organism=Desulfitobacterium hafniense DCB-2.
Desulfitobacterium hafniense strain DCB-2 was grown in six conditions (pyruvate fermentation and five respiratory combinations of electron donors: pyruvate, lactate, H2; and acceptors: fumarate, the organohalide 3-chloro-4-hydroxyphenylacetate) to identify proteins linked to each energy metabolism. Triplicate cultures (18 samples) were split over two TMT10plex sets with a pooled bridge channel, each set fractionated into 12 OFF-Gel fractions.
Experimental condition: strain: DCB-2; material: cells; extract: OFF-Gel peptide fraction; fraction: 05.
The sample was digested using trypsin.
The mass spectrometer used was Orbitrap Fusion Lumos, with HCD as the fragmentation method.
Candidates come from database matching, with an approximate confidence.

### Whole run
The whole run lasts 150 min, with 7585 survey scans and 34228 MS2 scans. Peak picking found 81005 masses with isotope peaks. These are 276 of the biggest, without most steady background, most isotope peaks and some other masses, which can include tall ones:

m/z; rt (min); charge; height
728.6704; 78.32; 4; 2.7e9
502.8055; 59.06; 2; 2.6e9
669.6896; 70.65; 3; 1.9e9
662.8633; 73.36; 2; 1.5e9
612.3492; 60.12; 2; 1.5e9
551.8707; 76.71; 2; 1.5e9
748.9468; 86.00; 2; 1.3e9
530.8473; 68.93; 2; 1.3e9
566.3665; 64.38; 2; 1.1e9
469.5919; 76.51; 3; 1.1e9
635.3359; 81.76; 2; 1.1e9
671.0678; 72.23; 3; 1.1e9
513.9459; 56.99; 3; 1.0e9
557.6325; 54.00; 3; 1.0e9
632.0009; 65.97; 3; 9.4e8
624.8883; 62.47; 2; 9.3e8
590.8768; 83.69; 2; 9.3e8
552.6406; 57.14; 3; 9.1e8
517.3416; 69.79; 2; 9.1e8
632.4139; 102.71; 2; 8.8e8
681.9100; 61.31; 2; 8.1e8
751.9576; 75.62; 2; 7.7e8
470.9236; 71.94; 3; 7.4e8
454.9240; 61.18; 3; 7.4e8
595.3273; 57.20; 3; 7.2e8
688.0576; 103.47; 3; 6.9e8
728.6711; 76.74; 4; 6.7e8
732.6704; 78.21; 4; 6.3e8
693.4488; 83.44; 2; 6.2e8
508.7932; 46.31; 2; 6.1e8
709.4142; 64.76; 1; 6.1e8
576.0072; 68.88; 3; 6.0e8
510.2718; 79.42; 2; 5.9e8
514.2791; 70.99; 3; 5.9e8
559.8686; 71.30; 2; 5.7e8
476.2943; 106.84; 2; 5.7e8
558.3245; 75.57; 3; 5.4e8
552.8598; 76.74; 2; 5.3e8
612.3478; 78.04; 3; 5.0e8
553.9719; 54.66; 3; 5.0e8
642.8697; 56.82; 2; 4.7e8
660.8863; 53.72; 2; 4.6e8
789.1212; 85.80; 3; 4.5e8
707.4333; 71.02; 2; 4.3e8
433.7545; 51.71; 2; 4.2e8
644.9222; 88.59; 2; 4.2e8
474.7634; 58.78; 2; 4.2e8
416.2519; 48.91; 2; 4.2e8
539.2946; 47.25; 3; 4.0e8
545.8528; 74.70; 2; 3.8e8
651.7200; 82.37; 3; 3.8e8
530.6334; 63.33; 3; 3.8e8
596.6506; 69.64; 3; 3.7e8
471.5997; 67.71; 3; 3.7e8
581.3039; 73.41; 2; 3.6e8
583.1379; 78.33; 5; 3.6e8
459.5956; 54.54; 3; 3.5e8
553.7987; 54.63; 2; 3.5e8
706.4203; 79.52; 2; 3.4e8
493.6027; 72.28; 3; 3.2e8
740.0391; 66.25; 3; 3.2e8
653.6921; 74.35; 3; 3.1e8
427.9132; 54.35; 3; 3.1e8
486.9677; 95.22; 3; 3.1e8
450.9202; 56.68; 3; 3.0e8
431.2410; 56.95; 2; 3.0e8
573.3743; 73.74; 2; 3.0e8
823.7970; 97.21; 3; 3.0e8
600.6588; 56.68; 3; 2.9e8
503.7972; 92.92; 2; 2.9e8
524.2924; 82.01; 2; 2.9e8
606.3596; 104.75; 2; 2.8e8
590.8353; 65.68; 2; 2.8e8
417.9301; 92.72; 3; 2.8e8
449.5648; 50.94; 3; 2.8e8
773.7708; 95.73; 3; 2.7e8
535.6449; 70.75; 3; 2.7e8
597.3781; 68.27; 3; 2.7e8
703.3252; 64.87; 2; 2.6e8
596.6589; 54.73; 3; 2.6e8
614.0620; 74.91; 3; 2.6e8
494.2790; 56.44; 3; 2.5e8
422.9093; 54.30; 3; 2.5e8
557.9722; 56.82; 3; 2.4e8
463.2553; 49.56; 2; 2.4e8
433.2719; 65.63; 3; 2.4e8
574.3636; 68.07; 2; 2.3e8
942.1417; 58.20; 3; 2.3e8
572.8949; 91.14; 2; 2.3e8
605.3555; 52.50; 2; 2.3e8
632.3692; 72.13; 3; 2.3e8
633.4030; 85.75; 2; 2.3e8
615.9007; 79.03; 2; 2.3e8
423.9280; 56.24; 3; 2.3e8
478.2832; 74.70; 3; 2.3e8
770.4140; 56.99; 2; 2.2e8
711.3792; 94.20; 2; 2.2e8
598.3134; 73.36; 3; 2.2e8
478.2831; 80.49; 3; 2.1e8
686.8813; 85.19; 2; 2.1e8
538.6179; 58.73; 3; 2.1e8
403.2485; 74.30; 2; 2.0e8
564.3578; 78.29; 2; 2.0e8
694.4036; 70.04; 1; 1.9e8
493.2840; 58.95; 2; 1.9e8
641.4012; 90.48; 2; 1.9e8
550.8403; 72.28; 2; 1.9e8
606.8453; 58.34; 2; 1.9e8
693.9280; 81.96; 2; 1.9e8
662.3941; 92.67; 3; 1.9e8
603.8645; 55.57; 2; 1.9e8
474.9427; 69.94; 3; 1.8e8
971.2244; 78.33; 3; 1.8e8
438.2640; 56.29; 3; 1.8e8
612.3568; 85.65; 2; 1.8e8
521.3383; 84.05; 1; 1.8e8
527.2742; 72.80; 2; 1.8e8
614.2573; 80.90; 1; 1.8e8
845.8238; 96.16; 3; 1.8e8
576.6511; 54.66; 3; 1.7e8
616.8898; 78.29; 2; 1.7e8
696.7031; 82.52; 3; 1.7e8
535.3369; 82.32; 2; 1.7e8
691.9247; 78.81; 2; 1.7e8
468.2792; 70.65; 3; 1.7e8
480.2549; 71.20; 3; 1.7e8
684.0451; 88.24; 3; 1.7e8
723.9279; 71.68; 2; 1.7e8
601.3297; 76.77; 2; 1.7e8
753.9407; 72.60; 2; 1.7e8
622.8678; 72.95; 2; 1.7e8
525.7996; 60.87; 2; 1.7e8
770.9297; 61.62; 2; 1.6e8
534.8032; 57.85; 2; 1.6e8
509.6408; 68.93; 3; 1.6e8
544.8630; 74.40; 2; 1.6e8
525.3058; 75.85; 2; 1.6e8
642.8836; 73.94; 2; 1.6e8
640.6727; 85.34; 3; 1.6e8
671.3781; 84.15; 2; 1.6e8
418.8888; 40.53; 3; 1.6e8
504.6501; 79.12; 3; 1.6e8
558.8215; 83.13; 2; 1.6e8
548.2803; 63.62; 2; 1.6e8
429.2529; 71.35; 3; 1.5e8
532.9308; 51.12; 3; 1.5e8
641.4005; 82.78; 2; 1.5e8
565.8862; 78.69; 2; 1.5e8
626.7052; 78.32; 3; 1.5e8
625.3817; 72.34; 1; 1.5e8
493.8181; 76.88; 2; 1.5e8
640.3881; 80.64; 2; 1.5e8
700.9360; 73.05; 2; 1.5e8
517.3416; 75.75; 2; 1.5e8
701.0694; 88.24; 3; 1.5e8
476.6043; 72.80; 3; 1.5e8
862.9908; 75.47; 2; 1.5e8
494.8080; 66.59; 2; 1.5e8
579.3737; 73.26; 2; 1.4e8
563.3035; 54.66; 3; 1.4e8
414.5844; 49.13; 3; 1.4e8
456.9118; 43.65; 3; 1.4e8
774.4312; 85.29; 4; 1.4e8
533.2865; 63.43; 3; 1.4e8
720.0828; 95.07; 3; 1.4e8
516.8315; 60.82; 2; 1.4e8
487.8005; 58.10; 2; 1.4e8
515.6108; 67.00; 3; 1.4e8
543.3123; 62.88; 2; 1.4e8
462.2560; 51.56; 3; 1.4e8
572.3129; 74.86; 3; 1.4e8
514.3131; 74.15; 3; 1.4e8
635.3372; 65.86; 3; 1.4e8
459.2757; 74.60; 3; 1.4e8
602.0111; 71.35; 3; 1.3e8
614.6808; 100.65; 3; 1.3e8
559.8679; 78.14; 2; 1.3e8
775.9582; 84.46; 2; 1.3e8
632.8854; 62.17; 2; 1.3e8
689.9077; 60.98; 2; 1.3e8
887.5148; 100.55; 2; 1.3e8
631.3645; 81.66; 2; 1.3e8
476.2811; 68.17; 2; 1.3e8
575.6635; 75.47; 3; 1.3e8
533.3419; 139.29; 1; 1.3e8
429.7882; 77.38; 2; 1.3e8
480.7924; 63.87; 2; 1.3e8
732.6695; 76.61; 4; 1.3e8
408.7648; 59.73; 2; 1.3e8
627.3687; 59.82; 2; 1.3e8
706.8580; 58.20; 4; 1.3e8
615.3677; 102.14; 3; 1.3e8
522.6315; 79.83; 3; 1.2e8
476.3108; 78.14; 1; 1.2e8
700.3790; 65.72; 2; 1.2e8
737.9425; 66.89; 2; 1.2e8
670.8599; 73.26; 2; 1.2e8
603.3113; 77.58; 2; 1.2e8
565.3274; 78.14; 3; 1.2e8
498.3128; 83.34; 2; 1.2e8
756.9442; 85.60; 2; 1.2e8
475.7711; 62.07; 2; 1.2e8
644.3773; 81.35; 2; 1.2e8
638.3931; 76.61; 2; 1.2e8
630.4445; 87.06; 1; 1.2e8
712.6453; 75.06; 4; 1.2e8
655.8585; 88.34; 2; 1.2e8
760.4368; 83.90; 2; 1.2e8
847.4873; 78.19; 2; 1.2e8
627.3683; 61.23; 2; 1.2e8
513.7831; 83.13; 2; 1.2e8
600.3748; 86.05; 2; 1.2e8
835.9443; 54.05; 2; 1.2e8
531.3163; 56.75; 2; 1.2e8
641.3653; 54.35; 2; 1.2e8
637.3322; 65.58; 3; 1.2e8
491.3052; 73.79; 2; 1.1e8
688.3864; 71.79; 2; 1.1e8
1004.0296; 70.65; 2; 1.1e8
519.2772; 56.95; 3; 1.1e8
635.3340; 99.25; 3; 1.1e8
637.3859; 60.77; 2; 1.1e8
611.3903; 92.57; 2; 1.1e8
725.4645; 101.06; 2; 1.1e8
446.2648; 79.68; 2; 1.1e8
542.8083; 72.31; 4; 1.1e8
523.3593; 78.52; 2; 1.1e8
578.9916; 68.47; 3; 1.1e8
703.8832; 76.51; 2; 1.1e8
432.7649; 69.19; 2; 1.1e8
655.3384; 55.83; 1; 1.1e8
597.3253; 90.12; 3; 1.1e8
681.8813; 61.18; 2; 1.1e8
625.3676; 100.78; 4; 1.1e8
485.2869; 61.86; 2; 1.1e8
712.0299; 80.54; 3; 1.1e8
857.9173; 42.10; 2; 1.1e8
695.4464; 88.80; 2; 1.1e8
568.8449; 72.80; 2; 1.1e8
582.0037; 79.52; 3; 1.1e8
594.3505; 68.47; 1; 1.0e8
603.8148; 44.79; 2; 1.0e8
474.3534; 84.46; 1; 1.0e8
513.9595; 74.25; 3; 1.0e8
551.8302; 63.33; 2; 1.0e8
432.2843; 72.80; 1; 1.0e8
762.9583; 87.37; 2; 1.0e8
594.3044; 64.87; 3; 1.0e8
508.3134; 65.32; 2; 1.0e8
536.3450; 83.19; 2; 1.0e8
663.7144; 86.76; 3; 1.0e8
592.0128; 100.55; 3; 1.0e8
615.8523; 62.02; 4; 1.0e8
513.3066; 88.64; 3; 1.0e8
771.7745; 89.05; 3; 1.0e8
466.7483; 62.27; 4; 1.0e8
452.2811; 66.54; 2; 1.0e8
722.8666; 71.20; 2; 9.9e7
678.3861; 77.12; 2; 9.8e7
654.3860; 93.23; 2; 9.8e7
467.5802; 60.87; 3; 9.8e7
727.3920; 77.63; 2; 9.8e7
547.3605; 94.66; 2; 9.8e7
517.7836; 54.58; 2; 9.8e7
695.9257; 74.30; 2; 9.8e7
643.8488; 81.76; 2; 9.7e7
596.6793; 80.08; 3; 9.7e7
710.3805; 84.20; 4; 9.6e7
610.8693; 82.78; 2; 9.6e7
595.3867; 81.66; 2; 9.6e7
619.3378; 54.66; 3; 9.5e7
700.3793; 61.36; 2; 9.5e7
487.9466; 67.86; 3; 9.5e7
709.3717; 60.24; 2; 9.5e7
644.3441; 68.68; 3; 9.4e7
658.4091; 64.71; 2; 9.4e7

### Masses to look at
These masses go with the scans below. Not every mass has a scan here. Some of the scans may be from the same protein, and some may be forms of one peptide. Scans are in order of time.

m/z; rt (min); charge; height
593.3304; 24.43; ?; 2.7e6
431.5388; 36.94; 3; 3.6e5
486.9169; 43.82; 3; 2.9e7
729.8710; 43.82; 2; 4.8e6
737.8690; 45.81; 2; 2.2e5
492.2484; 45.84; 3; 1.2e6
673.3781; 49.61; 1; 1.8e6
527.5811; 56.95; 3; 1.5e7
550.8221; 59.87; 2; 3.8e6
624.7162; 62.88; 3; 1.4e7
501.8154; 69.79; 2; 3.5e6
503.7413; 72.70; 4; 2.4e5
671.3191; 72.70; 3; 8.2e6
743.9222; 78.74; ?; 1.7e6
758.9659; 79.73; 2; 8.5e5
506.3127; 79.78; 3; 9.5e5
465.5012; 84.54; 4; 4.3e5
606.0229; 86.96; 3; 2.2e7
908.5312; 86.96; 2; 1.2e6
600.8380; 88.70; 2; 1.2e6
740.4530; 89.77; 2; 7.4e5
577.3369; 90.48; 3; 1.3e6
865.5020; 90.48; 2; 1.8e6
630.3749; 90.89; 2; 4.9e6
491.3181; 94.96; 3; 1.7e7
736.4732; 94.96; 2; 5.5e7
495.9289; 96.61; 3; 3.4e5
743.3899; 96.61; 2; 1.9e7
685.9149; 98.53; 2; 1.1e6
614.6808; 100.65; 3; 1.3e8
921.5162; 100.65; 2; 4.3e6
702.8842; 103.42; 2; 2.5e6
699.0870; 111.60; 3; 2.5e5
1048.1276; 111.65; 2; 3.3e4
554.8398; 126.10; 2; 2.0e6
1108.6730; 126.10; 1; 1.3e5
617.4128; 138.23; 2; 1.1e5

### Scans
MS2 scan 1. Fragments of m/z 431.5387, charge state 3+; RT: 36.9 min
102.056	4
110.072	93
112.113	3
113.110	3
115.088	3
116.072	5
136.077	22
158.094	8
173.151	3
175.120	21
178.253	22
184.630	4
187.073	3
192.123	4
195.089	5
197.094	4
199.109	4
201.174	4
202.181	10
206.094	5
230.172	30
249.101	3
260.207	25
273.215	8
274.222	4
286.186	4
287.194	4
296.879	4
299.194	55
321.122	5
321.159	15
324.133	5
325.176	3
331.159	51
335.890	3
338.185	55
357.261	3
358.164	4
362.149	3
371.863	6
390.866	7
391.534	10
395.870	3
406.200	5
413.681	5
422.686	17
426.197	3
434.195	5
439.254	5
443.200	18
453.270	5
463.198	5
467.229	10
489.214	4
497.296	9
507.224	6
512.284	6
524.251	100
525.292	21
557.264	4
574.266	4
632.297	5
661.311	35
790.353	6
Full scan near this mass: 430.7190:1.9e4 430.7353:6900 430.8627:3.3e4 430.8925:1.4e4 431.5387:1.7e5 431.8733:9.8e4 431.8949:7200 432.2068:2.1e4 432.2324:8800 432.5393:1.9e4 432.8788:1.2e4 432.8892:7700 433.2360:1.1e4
Annotated peaks: nothing assigned
What it could be: unidentified

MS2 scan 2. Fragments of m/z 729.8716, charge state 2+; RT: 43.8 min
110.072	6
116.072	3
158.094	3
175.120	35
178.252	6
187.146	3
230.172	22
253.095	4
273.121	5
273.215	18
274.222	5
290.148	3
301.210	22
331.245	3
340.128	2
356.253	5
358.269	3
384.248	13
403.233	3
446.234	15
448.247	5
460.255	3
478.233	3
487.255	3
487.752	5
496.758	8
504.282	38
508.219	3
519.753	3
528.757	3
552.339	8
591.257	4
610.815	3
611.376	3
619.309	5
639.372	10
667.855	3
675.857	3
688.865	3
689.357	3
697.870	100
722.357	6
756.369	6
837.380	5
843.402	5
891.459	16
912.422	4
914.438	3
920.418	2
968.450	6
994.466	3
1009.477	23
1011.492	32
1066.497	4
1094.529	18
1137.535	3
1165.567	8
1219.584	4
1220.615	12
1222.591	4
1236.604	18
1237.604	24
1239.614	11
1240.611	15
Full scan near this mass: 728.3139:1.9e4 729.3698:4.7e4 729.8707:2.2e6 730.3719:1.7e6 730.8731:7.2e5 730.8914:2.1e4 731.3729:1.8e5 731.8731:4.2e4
Annotated peaks:
y1+	175.120
y2+	290.148
y3+	403.233
y4+	504.282
y5+	619.309
y6+	756.369
y7+	843.402
y8+	914.438
y9+	1011.492
b1+	301.210
b2+	448.247
b7++	478.233
b8++	528.757
y1-NH3+	158.094
y2-NH3+	273.121
y4-NH3+	487.255
y9-NH3+	994.466
y10-CH4SO+	1094.529
b2-CH4SO+	384.248
b4-CH4SO+	552.339
b5-CH4SO+	639.372
b7-CH4SO+	891.459
b8-H2O++	519.753
b10-CH4SO+	1220.615
a1+	273.215
prec-CH4SO++	697.870
internal-SHD	340.128
internal-PASHD	508.219
imm(H)	110.072
tag ion	230.172
What it could be:
- (+229.16)-AM(+15.99)PASHDTIDR (prob. 99%)

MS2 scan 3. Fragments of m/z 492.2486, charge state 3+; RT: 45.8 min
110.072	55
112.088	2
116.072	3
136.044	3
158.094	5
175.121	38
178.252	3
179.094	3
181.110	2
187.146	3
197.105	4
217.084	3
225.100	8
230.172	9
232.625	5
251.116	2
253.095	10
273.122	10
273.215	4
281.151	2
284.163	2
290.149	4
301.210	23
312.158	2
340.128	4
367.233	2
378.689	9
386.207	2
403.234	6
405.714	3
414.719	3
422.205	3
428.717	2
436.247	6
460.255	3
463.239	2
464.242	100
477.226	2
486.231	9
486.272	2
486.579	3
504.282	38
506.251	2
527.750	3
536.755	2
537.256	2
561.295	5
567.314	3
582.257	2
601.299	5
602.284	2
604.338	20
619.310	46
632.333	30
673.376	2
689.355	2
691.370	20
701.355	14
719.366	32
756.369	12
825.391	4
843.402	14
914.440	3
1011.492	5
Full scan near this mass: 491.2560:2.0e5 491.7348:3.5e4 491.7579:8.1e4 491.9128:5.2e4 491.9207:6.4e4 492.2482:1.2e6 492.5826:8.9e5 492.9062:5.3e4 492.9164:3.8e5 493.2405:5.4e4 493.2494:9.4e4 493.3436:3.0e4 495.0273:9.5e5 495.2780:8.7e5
Compared with scan 2, the neutral mass is about 16.00 Da heavier. The peaks in common include scan 2's y2+, y3+, y4+, y5+, y6+, y7+, y8+ and y9+. Shifted by that mass, divided by the ion's charge: that scan's b2+ to 464.242, b7++ to 486.231, b8++ to 536.755.
Annotated peaks:
y1+	175.121
y2+	290.149
y3+	403.234
y4+	504.282
y5+	619.310
y6+	756.369
y6++	378.689
y7+	843.402
y7++	422.205
y8+	914.440
y9+	1011.492
y9++	506.251
b1+	301.210
b2+	464.242
b3+	561.295
b4+	632.333
b5+	719.366
b6++	428.717
b7++	486.231
b8++	536.755
y1-NH3+	158.094
y2-NH3+	273.122
y3-NH3+	386.207
y4-H2O+	486.272
y5-H2O+	601.299
y5-NH3+	602.284
y7-H2O+	825.391
b5-H2O+	701.355
b7-H2O++	477.226
b8-H2O++	527.750
a1+	273.215
a2+	436.247
a4+	604.338
a5+	691.370
internal-SH-CO	197.105
internal-DT	217.084
internal-SH	225.100
internal-HD	253.095
internal-SHD	340.128
imm(H)	110.072
imm(R-NH3)	112.088
tag ion	230.172
What it could be:
- (+229.16)-AM(+31.99)PASHDTIDR (prob. 90%)

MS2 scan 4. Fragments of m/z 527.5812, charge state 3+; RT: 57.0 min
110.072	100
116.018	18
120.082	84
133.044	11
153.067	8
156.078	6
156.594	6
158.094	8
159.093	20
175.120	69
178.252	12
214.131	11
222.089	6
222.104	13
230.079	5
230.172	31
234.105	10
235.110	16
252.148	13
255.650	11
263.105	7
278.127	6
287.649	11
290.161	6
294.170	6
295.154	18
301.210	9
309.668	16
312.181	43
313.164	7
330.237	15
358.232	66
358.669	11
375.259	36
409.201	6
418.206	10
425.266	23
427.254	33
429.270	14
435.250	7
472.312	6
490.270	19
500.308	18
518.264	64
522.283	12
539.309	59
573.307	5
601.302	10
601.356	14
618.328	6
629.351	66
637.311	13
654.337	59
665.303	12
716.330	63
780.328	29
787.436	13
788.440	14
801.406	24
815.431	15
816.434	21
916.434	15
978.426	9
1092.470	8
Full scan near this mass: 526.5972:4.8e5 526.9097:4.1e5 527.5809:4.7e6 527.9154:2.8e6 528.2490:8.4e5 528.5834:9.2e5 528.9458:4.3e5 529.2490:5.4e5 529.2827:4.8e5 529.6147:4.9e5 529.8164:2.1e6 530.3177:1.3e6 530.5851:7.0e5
Annotated peaks:
y1+	175.120
y2+	312.181
y2++	156.594
y3+	425.266
y4+	539.309
y5+	654.337
y6+	801.406
y7+	916.434
b1+	358.232
b2+	518.264
b3+	665.303
b4+	780.328
y1-NH3+	158.094
y2-H2O+	294.170
y2-NH3+	295.154
y4-NH3+	522.283
b3-CH4SO+	601.302
b4-CH4SO+	716.330
b6-CH4SO+	978.426
b7-CH4SO+	1092.470
a1+	330.237
a2+	490.270
a3+	637.311
internal-DN	230.079
internal-DF-CO	235.110
internal-DF	263.105
imm(H)	110.072
imm(F)	120.082
imm(C(cam))	133.044
tag ion	230.172
What it could be:
- (+229.16)-QC(+57.02)M(+15.99)DFDNLHR (prob. 99%)

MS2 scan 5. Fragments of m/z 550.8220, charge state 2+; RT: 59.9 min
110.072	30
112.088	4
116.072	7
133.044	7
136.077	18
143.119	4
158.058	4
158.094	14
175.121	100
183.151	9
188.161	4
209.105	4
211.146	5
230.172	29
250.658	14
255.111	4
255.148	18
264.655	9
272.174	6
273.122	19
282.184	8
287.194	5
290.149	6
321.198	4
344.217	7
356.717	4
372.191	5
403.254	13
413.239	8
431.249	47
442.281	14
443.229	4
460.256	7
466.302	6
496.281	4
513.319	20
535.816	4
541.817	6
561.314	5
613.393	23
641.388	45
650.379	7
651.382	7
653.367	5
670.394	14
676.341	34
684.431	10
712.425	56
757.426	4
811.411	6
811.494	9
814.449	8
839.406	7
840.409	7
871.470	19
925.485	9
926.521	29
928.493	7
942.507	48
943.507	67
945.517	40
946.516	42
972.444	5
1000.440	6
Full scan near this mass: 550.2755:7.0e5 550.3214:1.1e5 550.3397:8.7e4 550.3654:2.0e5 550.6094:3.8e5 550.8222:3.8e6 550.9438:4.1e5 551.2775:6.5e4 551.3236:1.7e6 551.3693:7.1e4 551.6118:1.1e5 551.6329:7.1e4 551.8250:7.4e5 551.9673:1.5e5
Annotated peaks:
y1+	175.121
y2+	290.149
y4+	460.256
y6+	670.394
y7+	757.426
y8+	814.449
b1+	287.194
b2+	344.217
b3+	431.249
b5+	641.388
b6+	712.425
b7+	811.494
b8+	926.521
y1-NH3+	158.094
y2-NH3+	273.122
y3-NH3+	372.191
y4-NH3+	443.229
y6-NH3+	653.367
b3-H2O+	413.239
a3+	403.254
a5+	613.393
a6+	684.431
prec-H2O++	541.817
internal-PI-CO	183.151
internal-PI	211.146
internal-PIA	282.184
internal-PIAVD	496.281
imm(R-NH3)	112.088
tag ion	230.172
What it could be:
- (+229.16)-GGSPIAVDR (prob. 99%)

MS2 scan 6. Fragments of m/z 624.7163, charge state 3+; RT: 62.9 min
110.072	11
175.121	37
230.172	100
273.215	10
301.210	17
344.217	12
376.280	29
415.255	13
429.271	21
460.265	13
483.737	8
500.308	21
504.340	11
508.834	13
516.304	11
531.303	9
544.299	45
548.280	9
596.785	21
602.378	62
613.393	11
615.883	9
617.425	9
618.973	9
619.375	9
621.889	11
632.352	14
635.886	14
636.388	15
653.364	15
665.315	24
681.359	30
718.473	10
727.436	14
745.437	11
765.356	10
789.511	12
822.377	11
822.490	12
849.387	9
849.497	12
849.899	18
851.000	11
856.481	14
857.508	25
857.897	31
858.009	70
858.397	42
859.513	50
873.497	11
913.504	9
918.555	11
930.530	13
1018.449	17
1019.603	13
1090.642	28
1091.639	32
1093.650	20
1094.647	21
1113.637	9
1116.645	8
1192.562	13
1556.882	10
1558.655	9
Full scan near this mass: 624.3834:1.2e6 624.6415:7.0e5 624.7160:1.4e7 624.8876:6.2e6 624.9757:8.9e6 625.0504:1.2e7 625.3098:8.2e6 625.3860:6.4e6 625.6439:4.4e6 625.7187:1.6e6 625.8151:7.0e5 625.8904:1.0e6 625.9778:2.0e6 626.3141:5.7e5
Annotated peaks:
y1+	376.280
y3+	602.378
y5++	508.834
b1+	301.210
b2+	429.271
b3+	500.308
b4+	613.393
b5+	727.436
b6+	856.481
b7+	913.504
b8++	635.886
a1+	273.215
tag ion	230.172
b8++ isotope	636.388
What it could be:
- (+229.16)-AQALNEGK(+229.16)PEK(+229.16) (prob. 99%)
Likely interfering peptide: (+229.16)-TEATLQK(+229.16), 2+, precursor 624.89. Ions: b2+ 460.265, y2+ 504.340, b3+ 531.303, y3+ 617.425, b4+ 632.352, y4+ 718.473, b5+ 745.437, y5+ 789.511, b6+ 873.497, y6+ 918.555

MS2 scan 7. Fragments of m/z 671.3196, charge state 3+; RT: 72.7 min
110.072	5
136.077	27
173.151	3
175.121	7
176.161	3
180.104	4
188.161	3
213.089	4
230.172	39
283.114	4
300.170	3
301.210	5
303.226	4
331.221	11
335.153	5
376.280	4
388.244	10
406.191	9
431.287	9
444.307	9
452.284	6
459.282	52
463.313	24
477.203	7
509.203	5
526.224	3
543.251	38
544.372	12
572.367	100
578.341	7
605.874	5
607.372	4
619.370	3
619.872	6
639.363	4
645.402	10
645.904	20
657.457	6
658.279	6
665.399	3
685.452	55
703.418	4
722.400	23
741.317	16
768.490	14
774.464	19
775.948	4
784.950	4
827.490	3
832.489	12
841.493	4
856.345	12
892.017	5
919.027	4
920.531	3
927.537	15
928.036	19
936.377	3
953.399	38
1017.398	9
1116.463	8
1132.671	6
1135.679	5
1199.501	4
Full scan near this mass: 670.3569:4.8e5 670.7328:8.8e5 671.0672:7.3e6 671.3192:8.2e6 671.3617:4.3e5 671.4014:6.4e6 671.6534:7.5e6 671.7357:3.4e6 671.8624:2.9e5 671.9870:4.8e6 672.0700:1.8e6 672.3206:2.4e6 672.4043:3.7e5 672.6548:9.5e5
Annotated peaks:
y1+	175.121
y2+	335.153
y3+	406.191
y4+	543.251
y5+	658.279
y8+	1017.398
y8++	509.203
b1+	301.210
b2+	388.244
b3+	459.282
b4+	572.367
b5+	685.452
b6+	832.489
y4-NH3+	526.224
y6-CH4SO+	741.317
y7-CH4SO+	856.345
y8-CH4SO+	953.399
y8-CH4SO++	477.203
y9-CH4SO+	1116.463
b6-CH4SO+	768.490
a3+	431.287
a4+	544.372
a5+	657.457
internal-PD	213.089
imm(H)	110.072
imm(Y)	136.077
tag ion	230.172
What it could be:
- (+229.16)-ASALIM(+15.99)YPDM(+15.99)DHAC(+57.02)R (prob. 99%)

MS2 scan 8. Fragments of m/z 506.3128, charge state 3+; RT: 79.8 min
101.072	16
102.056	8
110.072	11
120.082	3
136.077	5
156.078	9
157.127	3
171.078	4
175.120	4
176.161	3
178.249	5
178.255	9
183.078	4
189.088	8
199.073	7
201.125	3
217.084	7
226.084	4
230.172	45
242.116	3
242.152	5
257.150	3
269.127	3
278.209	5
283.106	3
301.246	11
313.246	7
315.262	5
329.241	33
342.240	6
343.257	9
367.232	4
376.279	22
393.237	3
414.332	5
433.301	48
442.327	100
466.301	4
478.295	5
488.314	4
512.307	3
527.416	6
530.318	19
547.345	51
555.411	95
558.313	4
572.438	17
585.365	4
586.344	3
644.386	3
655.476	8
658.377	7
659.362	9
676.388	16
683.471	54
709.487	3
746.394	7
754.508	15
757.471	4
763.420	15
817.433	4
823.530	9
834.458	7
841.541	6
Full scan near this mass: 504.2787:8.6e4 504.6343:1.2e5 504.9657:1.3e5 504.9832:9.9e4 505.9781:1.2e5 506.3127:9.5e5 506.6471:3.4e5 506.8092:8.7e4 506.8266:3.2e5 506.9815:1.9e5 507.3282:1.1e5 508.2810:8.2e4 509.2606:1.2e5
Annotated peaks:
y1+	376.279
y2+	433.301
y3+	547.345
y4+	676.388
y5+	763.420
y6+	834.458
b1+	329.241
b2+	442.327
b3+	555.411
b4+	683.471
b5+	754.508
b6+	841.541
y3-NH3+	530.318
y4-H2O+	658.377
y4-NH3+	659.362
y5-NH3+	746.394
y6-NH3+	817.433
b6-H2O+	823.530
a1+	301.246
a2+	414.332
a3+	527.416
a4+	655.476
internal-SE-CO	189.088
internal-SE-H2O	199.073
internal-SE	217.084
internal-LQ	242.152
imm(Q)	101.072
imm(E)	102.056
tag ion	230.172
What it could be:
- (+229.16)-VLLQASENGK(+229.16) (prob. 99%)

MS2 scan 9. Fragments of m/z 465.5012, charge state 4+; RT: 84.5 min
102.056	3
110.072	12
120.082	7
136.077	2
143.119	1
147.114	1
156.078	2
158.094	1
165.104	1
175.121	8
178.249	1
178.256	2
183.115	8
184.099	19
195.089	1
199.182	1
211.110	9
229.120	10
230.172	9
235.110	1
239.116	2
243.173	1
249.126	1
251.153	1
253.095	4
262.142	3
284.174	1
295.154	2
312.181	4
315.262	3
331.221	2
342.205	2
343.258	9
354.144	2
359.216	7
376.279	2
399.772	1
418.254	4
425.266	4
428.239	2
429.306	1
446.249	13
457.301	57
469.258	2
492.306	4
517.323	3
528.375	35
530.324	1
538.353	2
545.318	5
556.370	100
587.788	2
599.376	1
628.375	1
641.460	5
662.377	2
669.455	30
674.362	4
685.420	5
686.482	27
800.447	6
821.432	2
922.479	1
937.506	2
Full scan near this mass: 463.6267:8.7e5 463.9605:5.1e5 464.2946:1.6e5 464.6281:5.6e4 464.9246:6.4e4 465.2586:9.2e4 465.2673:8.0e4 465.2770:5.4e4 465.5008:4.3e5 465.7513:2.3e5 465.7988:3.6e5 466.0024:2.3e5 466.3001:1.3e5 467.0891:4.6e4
Annotated peaks:
y1+	175.121
y2+	312.181
y3+	425.266
y4+	538.353
y5+	685.420
y6+	800.447
y7+	937.506
y7++	469.258
b1+	359.216
b2+	446.249
b3+	545.318
b4+	674.362
b5+	821.432
b6+	922.479
b8++	587.788
y1-NH3+	158.094
y2-NH3+	295.154
b2-H2O+	428.239
a1+	331.221
a2+	418.254
a3+	517.323
internal-THD	354.144
imm(E)	102.056
imm(H)	110.072
imm(F)	120.082
tag ion	230.172
What it could be:
- (+229.16)-ESVEFTHDFLLHR (prob. 99%)

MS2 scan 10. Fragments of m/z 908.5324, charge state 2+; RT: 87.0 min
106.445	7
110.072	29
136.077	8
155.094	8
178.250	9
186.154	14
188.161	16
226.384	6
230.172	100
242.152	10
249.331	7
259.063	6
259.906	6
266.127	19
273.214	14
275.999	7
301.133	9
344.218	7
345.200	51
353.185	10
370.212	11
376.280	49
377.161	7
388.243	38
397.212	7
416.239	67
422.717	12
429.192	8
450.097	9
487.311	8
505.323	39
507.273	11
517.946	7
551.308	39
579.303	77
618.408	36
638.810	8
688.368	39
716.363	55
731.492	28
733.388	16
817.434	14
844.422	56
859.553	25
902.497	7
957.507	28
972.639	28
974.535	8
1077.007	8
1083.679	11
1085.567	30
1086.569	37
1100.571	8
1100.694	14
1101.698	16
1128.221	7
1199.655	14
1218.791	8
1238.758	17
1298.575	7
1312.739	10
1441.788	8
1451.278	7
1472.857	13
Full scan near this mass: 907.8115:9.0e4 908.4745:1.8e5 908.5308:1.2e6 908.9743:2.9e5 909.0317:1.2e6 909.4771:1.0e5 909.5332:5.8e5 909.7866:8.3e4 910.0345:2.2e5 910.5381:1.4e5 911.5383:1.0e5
Annotated peaks:
y1+	376.280
y2+	505.323
y3+	618.408
y4+	731.492
y5+	859.553
y6+	972.639
y7+	1100.694
b1+	345.200
b2+	416.239
b3+	579.303
b4+	716.363
b5+	844.422
b5++	422.717
b6+	957.507
b7+	1085.567
y2-H2O+	487.311
y7-NH3+	1083.679
a2+	388.243
a3+	551.308
a4+	688.368
internal-QL	242.152
internal-HQ	266.127
internal-YH	301.133
internal-QLQ	370.212
internal-YHQ	429.192
internal-HQLQ	507.273
imm(H)	110.072
imm(Y)	136.077
tag ion	230.172
b7+ isotope	1086.569
y7+ isotope	1101.698
What it could be:
- (+229.16)-DAYHQLQLLEK(+229.16) (prob. 99%)

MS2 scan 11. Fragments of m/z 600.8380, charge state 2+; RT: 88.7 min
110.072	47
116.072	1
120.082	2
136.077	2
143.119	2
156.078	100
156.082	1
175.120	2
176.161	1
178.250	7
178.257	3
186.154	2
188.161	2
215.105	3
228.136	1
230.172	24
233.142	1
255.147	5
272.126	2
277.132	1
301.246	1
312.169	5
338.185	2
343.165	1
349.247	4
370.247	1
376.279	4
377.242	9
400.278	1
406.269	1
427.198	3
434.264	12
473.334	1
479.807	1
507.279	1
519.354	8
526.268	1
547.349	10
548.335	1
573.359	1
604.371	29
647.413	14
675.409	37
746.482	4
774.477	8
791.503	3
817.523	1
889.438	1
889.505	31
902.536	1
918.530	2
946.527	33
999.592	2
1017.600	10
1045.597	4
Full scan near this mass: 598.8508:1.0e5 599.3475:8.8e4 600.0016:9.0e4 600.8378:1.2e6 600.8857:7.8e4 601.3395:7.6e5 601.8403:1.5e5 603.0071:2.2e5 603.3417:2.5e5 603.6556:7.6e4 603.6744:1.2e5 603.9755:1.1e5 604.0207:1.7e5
Annotated peaks:
y1+	156.078
y2+	255.147
y3+	312.169
y4+	427.198
y5+	526.268
b1+	377.242
b2+	434.264
b3+	547.349
b4+	604.371
b5+	675.409
b6+	774.477
b7+	889.505
b8+	946.527
b9+	1045.597
a1+	349.247
a2+	406.269
a3+	519.354
a5+	647.413
a6+	746.482
a8+	918.530
a9+	1017.600
internal-VD	215.105
internal-GLG	228.136
internal-VDG	272.126
internal-GAVD	343.165
imm(H)	110.072
imm(F)	120.082
tag ion	230.172
What it could be:
- (+229.16)-FGLGAVDGVH (prob. 99%)

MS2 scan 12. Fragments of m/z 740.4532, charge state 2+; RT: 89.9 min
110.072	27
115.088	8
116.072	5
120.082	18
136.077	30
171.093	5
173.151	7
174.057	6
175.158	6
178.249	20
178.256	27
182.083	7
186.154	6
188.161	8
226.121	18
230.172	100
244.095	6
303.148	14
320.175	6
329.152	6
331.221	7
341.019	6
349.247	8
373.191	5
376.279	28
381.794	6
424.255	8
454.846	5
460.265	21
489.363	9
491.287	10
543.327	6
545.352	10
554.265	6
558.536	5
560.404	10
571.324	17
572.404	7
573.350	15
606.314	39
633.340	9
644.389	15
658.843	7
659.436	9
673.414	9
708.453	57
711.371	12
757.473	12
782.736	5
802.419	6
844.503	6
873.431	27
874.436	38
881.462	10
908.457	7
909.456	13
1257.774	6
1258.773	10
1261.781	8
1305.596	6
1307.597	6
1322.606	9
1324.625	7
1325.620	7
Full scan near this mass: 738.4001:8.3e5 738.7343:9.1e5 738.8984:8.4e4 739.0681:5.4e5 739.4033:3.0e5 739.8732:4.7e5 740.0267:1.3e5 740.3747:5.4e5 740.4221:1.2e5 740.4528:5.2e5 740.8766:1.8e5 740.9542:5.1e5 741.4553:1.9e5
Annotated peaks:
y1+	376.279
y2+	489.363
b1+	331.221
b2+	460.265
b3+	573.350
b4+	644.389
b5+	757.473
b6+	844.503
y3-CH4SO+	572.404
y4-CH4SO+	659.436
a3+	545.352
prec-CH4SO++	708.453
tag ion	230.172
What it could be:
- (+229.16)-TEIALSM(+15.99)LK(+229.16) (prob. 90%)

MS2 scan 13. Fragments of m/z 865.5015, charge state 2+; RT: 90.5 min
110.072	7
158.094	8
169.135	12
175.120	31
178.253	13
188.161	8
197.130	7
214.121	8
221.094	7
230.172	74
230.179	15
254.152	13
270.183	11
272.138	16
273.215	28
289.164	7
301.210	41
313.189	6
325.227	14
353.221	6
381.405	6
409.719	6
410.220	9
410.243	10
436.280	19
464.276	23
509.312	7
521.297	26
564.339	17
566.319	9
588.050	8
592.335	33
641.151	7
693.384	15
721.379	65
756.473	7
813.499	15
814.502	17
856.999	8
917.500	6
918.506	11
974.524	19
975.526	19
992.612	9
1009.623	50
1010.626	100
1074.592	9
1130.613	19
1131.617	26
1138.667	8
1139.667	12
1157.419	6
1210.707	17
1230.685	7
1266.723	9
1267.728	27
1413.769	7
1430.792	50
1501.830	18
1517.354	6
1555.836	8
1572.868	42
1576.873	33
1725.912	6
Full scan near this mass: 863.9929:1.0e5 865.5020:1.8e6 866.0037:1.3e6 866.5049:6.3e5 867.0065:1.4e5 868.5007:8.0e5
Annotated peaks:
y1+	175.120
y2+	289.164
y7+	756.473
y8+	813.499
y10+	1009.623
y11+	1138.667
y13+	1266.723
b1+	301.210
b2+	464.276
b3+	521.297
b4+	592.335
b5+	721.379
b7+	917.500
b8+	974.524
b10+	1130.613
y1-NH3+	158.094
y2-NH3+	272.138
a1+	273.215
a2+	436.280
a4+	564.339
a5+	693.384
internal-GVG	214.121
internal-PVG	254.152
internal-GVL	270.183
internal-VGVG	313.189
internal-PVGV	353.221
internal-PVGVG	410.243
internal-PVGVGV	509.312
tag ion	230.172
b8+ isotope	975.526
b10+ isotope	1131.617
What it could be:
- (+229.16)-AYGAEPVGVGVLVNR (prob. 99%)

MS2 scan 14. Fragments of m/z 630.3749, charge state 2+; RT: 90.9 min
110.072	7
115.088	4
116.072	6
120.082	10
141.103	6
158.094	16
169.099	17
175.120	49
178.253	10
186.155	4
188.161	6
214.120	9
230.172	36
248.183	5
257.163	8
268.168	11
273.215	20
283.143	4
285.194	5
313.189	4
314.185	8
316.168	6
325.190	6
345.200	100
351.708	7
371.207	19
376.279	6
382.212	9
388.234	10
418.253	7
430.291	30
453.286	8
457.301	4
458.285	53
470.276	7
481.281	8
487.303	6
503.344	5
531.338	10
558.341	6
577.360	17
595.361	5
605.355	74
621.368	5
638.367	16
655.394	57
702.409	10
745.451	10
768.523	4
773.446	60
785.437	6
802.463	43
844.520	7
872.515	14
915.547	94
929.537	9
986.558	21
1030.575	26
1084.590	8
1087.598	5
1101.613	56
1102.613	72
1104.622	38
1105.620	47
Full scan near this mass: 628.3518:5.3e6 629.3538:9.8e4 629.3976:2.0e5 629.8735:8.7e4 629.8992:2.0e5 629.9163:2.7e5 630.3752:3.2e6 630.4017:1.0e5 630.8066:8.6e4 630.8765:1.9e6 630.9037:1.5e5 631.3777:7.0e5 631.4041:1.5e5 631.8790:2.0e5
Annotated peaks:
y1+	175.120
y4+	388.234
y5+	487.303
y6+	558.341
y7+	655.394
y8+	802.463
y9+	915.547
b1+	345.200
b2+	458.285
b3+	605.355
b4+	702.409
b5+	773.446
b6+	872.515
b7+	929.537
b8+	986.558
y1-NH3+	158.094
y2-NH3+	257.163
y3-NH3+	314.185
y4-NH3+	371.207
y5-NH3+	470.276
y7-NH3+	638.367
y8-NH3+	785.437
a2+	430.291
a3+	577.360
a5+	745.451
a6+	844.520
prec-H2O++	621.368
internal-PA-CO	141.103
internal-PA	169.099
internal-VGG	214.120
internal-PAV	268.168
internal-VGGV	313.189
internal-FPA	316.168
internal-PAVG	325.190
internal-PAVGG	382.212
internal-PAVGGV	481.281
imm(F)	120.082
tag ion	230.172
What it could be:
- (+229.16)-DIFPAVGGVR (prob. 99%)

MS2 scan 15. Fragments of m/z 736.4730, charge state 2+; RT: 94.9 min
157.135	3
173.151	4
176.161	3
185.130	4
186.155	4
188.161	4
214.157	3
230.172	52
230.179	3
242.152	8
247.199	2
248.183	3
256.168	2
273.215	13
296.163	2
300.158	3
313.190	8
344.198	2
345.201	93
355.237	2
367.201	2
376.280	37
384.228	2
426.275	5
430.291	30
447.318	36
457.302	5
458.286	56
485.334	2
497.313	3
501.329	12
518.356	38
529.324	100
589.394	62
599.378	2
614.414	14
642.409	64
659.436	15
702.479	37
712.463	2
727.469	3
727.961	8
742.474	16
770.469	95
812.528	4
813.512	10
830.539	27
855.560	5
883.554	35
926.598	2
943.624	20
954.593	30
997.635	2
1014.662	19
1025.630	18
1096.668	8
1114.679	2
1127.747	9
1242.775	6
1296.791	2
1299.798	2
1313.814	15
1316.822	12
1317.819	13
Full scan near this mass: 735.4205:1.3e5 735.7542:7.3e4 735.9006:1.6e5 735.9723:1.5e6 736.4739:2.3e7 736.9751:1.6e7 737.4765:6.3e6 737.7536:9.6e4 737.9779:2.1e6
Annotated peaks:
y1+	376.280
y2+	447.318
y3+	518.356
y4+	589.394
y5+	702.479
y6+	830.539
y7+	943.624
y8+	1014.662
y9+	1127.747
b1+	345.201
b2+	458.286
b3+	529.324
b4+	642.409
b5+	770.469
b6+	883.554
b7+	954.593
b8+	1025.630
b9+	1096.668
y6-NH3+	813.512
y7-NH3+	926.598
y8-NH3+	997.635
a2+	430.291
a3+	501.329
a4+	614.414
a5+	742.474
a6+	855.560
prec-H2O++	727.469
prec-NH3++	727.961
internal-IA-CO	157.135
internal-IA	185.130
internal-LQ-CO	214.157
internal-LQ	242.152
internal-IAA	256.168
internal-ALQ	313.190
internal-LQI	355.237
internal-QIAA	384.228
internal-IALQ	426.275
tag ion	230.172
What it could be:
- (+229.16)-DIALQIAAAK(+229.16) (prob. 99%)

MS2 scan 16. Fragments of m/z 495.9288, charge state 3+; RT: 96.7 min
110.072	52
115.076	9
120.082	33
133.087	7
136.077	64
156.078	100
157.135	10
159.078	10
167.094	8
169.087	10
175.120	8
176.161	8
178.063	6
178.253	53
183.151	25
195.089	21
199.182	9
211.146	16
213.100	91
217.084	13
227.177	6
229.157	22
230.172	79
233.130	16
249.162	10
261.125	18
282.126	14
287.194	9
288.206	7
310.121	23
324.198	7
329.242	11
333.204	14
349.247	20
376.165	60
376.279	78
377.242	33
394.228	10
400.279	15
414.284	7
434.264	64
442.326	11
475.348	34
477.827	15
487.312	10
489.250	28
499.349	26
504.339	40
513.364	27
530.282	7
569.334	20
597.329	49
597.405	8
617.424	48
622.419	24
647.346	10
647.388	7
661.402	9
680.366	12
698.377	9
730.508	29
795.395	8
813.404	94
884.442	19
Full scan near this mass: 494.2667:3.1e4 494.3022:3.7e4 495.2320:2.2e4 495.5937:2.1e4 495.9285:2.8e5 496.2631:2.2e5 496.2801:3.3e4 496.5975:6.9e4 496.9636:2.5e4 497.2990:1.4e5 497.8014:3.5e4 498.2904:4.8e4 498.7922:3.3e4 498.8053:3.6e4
Annotated peaks:
y1+	156.078
y2+	213.100
y3+	376.165
y4+	489.250
b1+	377.242
b2+	434.264
b3+	597.329
b4+	698.377
b5+	813.404
b6+	884.442
y2-H2O+	195.089
b4-H2O+	680.366
b5-H2O+	795.395
a1+	349.247
a3+	569.334
internal-II-CO	199.182
internal-TD	217.084
internal-II	227.177
imm(H)	110.072
imm(F)	120.082
imm(Y)	136.077
tag ion	230.172
What it could be:
- (+229.16)-FGYTDAIIYGH (prob. 99%)

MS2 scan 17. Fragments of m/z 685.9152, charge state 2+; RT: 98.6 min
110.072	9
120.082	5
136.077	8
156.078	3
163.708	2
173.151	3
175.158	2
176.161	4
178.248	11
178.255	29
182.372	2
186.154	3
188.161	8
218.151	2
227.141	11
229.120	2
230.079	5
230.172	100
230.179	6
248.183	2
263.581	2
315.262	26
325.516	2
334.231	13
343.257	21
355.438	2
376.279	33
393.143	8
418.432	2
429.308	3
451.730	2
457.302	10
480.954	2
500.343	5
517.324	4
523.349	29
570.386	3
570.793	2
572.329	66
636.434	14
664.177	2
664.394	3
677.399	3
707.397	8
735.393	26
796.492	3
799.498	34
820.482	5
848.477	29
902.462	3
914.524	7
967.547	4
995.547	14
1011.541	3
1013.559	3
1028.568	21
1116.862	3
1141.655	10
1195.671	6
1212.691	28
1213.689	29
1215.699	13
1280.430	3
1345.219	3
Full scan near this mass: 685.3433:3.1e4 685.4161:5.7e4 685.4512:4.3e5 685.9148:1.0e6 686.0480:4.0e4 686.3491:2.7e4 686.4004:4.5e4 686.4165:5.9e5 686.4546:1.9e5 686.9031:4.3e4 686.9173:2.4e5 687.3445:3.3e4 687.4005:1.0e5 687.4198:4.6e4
Annotated peaks:
y1+	376.279
y2+	523.349
y3+	636.434
y4+	799.498
y5+	914.524
y6+	1028.568
b1+	343.257
b2+	457.302
b3+	572.329
b4+	735.393
b5+	848.477
b6+	995.547
y6-NH3+	1011.541
a1+	315.262
a2+	429.308
a4+	707.397
a5+	820.482
a6+	967.547
prec-NH3++	677.399
internal-ND	230.079
internal-NDY	393.143
imm(F)	120.082
imm(Y)	136.077
tag ion	230.172
What it could be:
- (+229.16)-INDYLFK(+229.16) (prob. 99%)

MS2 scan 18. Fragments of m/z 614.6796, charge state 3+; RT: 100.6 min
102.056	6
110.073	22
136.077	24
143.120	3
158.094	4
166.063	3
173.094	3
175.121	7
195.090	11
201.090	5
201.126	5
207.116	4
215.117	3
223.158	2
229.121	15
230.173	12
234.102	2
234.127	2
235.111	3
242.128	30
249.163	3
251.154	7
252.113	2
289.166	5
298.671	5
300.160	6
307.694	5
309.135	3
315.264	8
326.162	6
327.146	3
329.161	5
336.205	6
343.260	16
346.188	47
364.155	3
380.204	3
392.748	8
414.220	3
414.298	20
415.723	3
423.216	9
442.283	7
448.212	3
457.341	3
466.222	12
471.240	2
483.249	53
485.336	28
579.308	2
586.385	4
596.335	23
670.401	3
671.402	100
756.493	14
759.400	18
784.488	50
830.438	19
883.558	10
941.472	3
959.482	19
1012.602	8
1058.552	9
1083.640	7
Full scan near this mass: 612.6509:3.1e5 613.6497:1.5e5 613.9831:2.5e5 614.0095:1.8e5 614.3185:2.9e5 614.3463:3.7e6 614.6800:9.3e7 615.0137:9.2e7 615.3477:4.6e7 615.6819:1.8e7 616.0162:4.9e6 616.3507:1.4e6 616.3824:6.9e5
Annotated peaks:
y1+	175.121
y3+	289.166
y4+	346.188
y5+	483.249
y5++	242.128
y6+	596.335
y6++	298.671
y7+	759.400
y7++	380.204
y8+	830.438
y8++	415.723
y9+	959.482
y10+	1058.552
b1+	343.260
b2+	414.298
b3+	485.336
b5+	671.402
b6+	784.488
b7+	883.558
b8+	1012.602
b9+	1083.640
y1-NH3+	158.094
y2-NH3+	215.117
y4-NH3+	329.161
y5-NH3+	466.222
y6-NH3+	579.308
y9-H2O+	941.472
y9-H2O++	471.240
a1+	315.264
a3+	457.341
a6+	756.493
internal-AE-CO	173.094
internal-HG	195.090
internal-AE	201.090
internal-VE-CO	201.126
internal-AY-CO	207.116
internal-IH-CO	223.158
internal-VE	229.121
internal-AY	235.111
internal-IH	251.154
internal-HGG	252.113
internal-EGI	300.160
internal-HGGG	309.135
internal-EAY	364.155
internal-YIH	414.220
imm(E)	102.056
imm(H)	110.073
imm(Y)	136.077
tag ion	230.173
What it could be:
- (+229.16)-IAAEGIVEAYIHGGGR (prob. 99%)

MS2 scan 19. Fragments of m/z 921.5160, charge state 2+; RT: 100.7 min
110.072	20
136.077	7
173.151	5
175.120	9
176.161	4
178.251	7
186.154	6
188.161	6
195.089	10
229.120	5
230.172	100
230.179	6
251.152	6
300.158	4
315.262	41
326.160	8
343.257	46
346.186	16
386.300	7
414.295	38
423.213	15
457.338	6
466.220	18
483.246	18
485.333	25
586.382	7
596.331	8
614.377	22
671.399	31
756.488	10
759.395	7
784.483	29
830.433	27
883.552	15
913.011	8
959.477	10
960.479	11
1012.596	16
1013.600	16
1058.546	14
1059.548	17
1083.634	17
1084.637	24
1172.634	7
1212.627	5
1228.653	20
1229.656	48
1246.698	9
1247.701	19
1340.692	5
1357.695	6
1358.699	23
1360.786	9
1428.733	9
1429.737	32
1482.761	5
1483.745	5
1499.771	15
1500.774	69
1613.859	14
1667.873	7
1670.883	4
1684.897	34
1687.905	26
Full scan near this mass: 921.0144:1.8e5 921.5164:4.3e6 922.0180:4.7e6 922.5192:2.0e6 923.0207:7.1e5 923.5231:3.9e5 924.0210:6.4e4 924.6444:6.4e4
The same neutral mass as scan 18, at another charge and at about the same time. Recurring here: scan 18's y1+, y4+, y5+, y6+, y7+, y8+, y9+ and y10+.
Annotated peaks:
y1+	175.120
y4+	346.186
y5+	483.246
y6+	596.331
y7+	759.395
y8+	830.433
y9+	959.477
y10+	1058.546
y12+	1228.653
y13+	1357.695
y14+	1428.733
y15+	1499.771
b1+	343.257
b2+	414.295
b3+	485.333
b4+	614.377
b5+	671.399
b6+	784.483
b7+	883.552
b8+	1012.596
b9+	1083.634
b10+	1246.698
y5-NH3+	466.220
a1+	315.262
a2+	386.300
a3+	457.338
a4+	586.382
a6+	756.488
internal-HG	195.089
internal-VE	229.120
internal-IH	251.152
internal-EGI	300.158
imm(H)	110.072
imm(Y)	136.077
tag ion	230.172
y9+ isotope	960.479
b8+ isotope	1013.600
y10+ isotope	1059.548
What it could be:
- (+229.16)-IAAEGIVEAYIHGGGR (prob. 99%)

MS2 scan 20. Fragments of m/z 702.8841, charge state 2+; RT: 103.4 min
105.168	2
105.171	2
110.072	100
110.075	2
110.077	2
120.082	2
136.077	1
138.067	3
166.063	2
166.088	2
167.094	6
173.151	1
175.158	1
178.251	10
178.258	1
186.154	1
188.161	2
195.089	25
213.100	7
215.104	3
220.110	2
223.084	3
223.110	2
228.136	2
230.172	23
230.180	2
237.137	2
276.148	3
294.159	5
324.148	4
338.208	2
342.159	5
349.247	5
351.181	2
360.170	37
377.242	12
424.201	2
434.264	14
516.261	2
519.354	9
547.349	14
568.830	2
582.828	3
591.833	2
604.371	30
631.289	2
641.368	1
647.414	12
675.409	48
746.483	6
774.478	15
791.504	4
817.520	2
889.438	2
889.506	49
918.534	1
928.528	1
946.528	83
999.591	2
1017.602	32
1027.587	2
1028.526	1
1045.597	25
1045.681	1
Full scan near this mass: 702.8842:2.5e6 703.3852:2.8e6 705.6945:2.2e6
Against scan 11, the neutral mass is about 204.09 Da heavier. The peaks in common include scan 11's b2+, b3+, b4+, b5+, b6+, b7+, b8+ and b9+. Moved by the same mass: scan 11's y1+ to 360.170 (y3+ here), y3+ to 516.261 (y5+ here), y4+ to 631.289 (y6+ here).
Annotated peaks:
y1+	166.088
y2+	223.110
y3+	360.170
y5+	516.261
y6+	631.289
y11+	1028.526
b1+	377.242
b2+	434.264
b3+	547.349
b4+	604.371
b5+	675.409
b6+	774.478
b7+	889.506
b8+	946.528
b9+	1045.597
b10++	591.833
y3-H2O+	342.159
b9-H2O+	1027.587
b10-H2O++	582.828
a1+	349.247
a3+	519.354
a5+	647.414
a6+	746.483
a8+	918.534
a9+	1017.602
internal-HG-CO	167.094
internal-HG	195.089
internal-VD	215.104
internal-GLG	228.136
internal-VH	237.137
internal-GVH	294.159
internal-GVHG	351.181
imm(H)	110.072
imm(F)	120.082
tag ion	230.172
What it could be:
- (+229.16)-FGLGAVDGVHGF (prob. 99%)

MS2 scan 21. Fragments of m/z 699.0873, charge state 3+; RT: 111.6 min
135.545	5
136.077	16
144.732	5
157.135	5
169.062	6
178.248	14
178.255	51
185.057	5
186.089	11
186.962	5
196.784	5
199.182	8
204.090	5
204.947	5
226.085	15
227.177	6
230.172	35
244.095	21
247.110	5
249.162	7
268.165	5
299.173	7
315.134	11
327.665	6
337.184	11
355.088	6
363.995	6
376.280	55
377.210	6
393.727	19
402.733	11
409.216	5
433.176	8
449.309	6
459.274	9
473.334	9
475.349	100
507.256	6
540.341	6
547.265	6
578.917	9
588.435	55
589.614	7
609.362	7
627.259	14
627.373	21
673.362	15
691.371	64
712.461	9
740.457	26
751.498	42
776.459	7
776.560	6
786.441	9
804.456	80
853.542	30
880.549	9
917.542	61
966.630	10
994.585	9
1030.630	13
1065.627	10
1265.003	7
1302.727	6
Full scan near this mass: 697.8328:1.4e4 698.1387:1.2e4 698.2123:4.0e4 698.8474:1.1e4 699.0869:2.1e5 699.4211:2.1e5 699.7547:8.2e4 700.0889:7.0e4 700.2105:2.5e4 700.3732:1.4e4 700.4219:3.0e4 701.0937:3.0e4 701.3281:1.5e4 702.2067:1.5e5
Annotated peaks:
y1+	376.280
y2+	475.349
y3+	588.435
y4+	751.498
y5+	880.549
y6+	994.585
y7+	1065.627
b1+	377.210
b4+	691.371
b5+	804.456
b6+	917.542
b7+	1030.630
b3-CH4SO+	540.341
b4-CH4SO+	627.373
b4-H2O+	673.362
b5-CH4SO+	740.457
b5-H2O+	786.441
b6-CH4SO+	853.542
b7-CH4SO+	966.630
a5+	776.459
internal-AN	186.089
internal-IL-CO	199.182
internal-NE-H2O	226.085
internal-IL	227.177
internal-NE	244.095
internal-LAN	299.173
internal-ANE	315.134
imm(Y)	136.077
tag ion	230.172
What it could be:
- (+229.16)-M(+15.99)INSILLANEYIVK(+229.16) (prob. 99%)

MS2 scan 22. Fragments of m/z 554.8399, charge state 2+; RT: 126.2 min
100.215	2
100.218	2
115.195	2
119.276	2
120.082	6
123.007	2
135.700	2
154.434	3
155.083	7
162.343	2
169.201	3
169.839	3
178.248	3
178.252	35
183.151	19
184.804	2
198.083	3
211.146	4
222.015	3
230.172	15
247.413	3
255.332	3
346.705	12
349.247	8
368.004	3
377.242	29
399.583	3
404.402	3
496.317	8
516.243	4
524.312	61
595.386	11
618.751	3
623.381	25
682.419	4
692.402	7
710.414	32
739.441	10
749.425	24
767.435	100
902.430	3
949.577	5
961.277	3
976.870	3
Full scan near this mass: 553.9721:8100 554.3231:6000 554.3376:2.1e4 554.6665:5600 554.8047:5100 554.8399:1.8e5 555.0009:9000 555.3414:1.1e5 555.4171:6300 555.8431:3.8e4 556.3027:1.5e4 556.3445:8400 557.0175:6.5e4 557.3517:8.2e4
Annotated peaks:
b1+	377.242
b2+	524.312
b3+	623.381
b4+	710.414
b5+	767.435
b4-H2O+	692.402
b5-H2O+	749.425
a1+	349.247
a2+	496.317
a3+	595.386
a4+	682.419
a5+	739.441
internal-GP	155.083
internal-PI-CO	183.151
internal-PI	211.146
imm(F)	120.082
tag ion	230.172
What it could be:
- (+229.16)-FFVSGPIL (prob. 95%)

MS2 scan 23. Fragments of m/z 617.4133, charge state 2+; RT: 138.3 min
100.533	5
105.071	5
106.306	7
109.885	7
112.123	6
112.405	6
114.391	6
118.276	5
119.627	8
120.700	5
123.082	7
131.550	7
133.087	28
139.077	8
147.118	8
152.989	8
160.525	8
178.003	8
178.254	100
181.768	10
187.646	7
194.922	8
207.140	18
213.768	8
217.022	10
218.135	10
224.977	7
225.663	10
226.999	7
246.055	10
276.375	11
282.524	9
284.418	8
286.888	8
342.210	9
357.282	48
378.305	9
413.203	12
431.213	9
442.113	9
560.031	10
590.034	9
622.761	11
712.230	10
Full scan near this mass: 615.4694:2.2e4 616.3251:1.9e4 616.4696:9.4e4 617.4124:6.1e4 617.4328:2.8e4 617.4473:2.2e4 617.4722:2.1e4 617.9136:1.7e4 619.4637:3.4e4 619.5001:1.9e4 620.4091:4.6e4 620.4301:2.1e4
Annotated peaks: nothing assigned
What it could be: unassigned

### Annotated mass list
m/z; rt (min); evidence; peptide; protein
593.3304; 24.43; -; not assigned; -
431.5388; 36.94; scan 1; not assigned; -
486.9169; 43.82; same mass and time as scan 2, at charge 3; (+229.16)-AM(+15.99)PASHDTIDR; D-lactate dehydrogenase (cytochrome) (B8G1J4)
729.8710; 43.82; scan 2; (+229.16)-AM(+15.99)PASHDTIDR; D-lactate dehydrogenase (cytochrome) (B8G1J4)
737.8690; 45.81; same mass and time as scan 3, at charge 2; (+229.16)-AM(+31.99)PASHDTIDR; D-lactate dehydrogenase (cytochrome) (B8G1J4)
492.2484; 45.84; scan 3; (+229.16)-AM(+31.99)PASHDTIDR; D-lactate dehydrogenase (cytochrome) (B8G1J4)
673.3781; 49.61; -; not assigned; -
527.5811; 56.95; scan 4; (+229.16)-QC(+57.02)M(+15.99)DFDNLHR; Metal-sensitive transcriptional repressor (B8FY65)
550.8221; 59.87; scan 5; (+229.16)-GGSPIAVDR; pfkA
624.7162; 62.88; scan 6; (+229.16)-AQALNEGK(+229.16)PEK(+229.16); tsf
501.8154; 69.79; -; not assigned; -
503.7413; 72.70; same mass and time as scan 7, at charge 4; (+229.16)-ASALIM(+15.99)YPDM(+15.99)DHAC(+57.02)R; D-lactate dehydrogenase (cytochrome) (B8G1J4)
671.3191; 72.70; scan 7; (+229.16)-ASALIM(+15.99)YPDM(+15.99)DHAC(+57.02)R; D-lactate dehydrogenase (cytochrome) (B8G1J4)
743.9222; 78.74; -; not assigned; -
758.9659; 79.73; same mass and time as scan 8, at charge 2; (+229.16)-VLLQASENGK(+229.16); D-lactate dehydrogenase (cytochrome) (B8G1J4)
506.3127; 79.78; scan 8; (+229.16)-VLLQASENGK(+229.16); D-lactate dehydrogenase (cytochrome) (B8G1J4)
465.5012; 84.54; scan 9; (+229.16)-ESVEFTHDFLLHR; D-lactate dehydrogenase (cytochrome) (B8G1J4)
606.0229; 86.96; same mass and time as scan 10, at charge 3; (+229.16)-DAYHQLQLLEK(+229.16); pgi
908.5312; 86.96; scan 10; (+229.16)-DAYHQLQLLEK(+229.16); pgi
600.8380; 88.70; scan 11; (+229.16)-FGLGAVDGVH; D-lactate dehydrogenase (cytochrome) (B8G1J4)
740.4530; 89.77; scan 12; (+229.16)-TEIALSM(+15.99)LK(+229.16); Transposase (B8FXV5)
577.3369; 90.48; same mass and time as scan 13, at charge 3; (+229.16)-AYGAEPVGVGVLVNR; pyrE
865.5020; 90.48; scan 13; (+229.16)-AYGAEPVGVGVLVNR; pyrE
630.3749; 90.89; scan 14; (+229.16)-DIFPAVGGVR; D-lactate dehydrogenase (cytochrome) (B8G1J4)
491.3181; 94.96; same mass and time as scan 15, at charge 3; (+229.16)-DIALQIAAAK(+229.16); tsf
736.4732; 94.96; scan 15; (+229.16)-DIALQIAAAK(+229.16); tsf
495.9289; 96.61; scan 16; (+229.16)-FGYTDAIIYGH; D-lactate dehydrogenase (cytochrome) (B8G1J4)
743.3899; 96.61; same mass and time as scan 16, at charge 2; (+229.16)-FGYTDAIIYGH; D-lactate dehydrogenase (cytochrome) (B8G1J4)
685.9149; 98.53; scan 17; (+229.16)-INDYLFK(+229.16); Transposase (B8FXV5)
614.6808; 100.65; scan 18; (+229.16)-IAAEGIVEAYIHGGGR; tsf
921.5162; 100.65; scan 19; (+229.16)-IAAEGIVEAYIHGGGR; tsf
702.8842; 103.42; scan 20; (+229.16)-FGLGAVDGVHGF; D-lactate dehydrogenase (cytochrome) (B8G1J4)
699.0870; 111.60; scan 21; (+229.16)-M(+15.99)INSILLANEYIVK(+229.16); pepT
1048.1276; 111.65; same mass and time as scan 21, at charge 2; (+229.16)-M(+15.99)INSILLANEYIVK(+229.16); pepT
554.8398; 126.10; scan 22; (+229.16)-FFVSGPIL; pgi
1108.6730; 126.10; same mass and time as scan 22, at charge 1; (+229.16)-FFVSGPIL; pgi
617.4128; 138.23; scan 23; not assigned; -

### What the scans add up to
- Scans 2, 3, 7, 8, 9, 11, 14, 16 and 20: 8 peptides of D-lactate dehydrogenase (cytochrome) (Dhaf_3228, B8G1J4). These scans cover residues 303-317, 411-420, 452-462, 562-572, 682-693, 818-827 and 853-865 of its 978 residues.
- Scans 6, 15, 18 and 19: 3 peptides of Elongation factor Ts (tsf, B8FRG4). These scans cover residues 56-71, 97-106 and 129-139 of its 217 residues.
- Scans 10 and 22: 2 peptides of Glucose-6-phosphate isomerase (pgi, B8G1G1). These scans cover residues 45-55 and 526-533 of its 533 residues.
- Scans 12 and 17: 2 peptides of Transposase (Dhaf_4711, B8FXV5). These scans cover residues 8-14 and 257-265 of its 293 residues.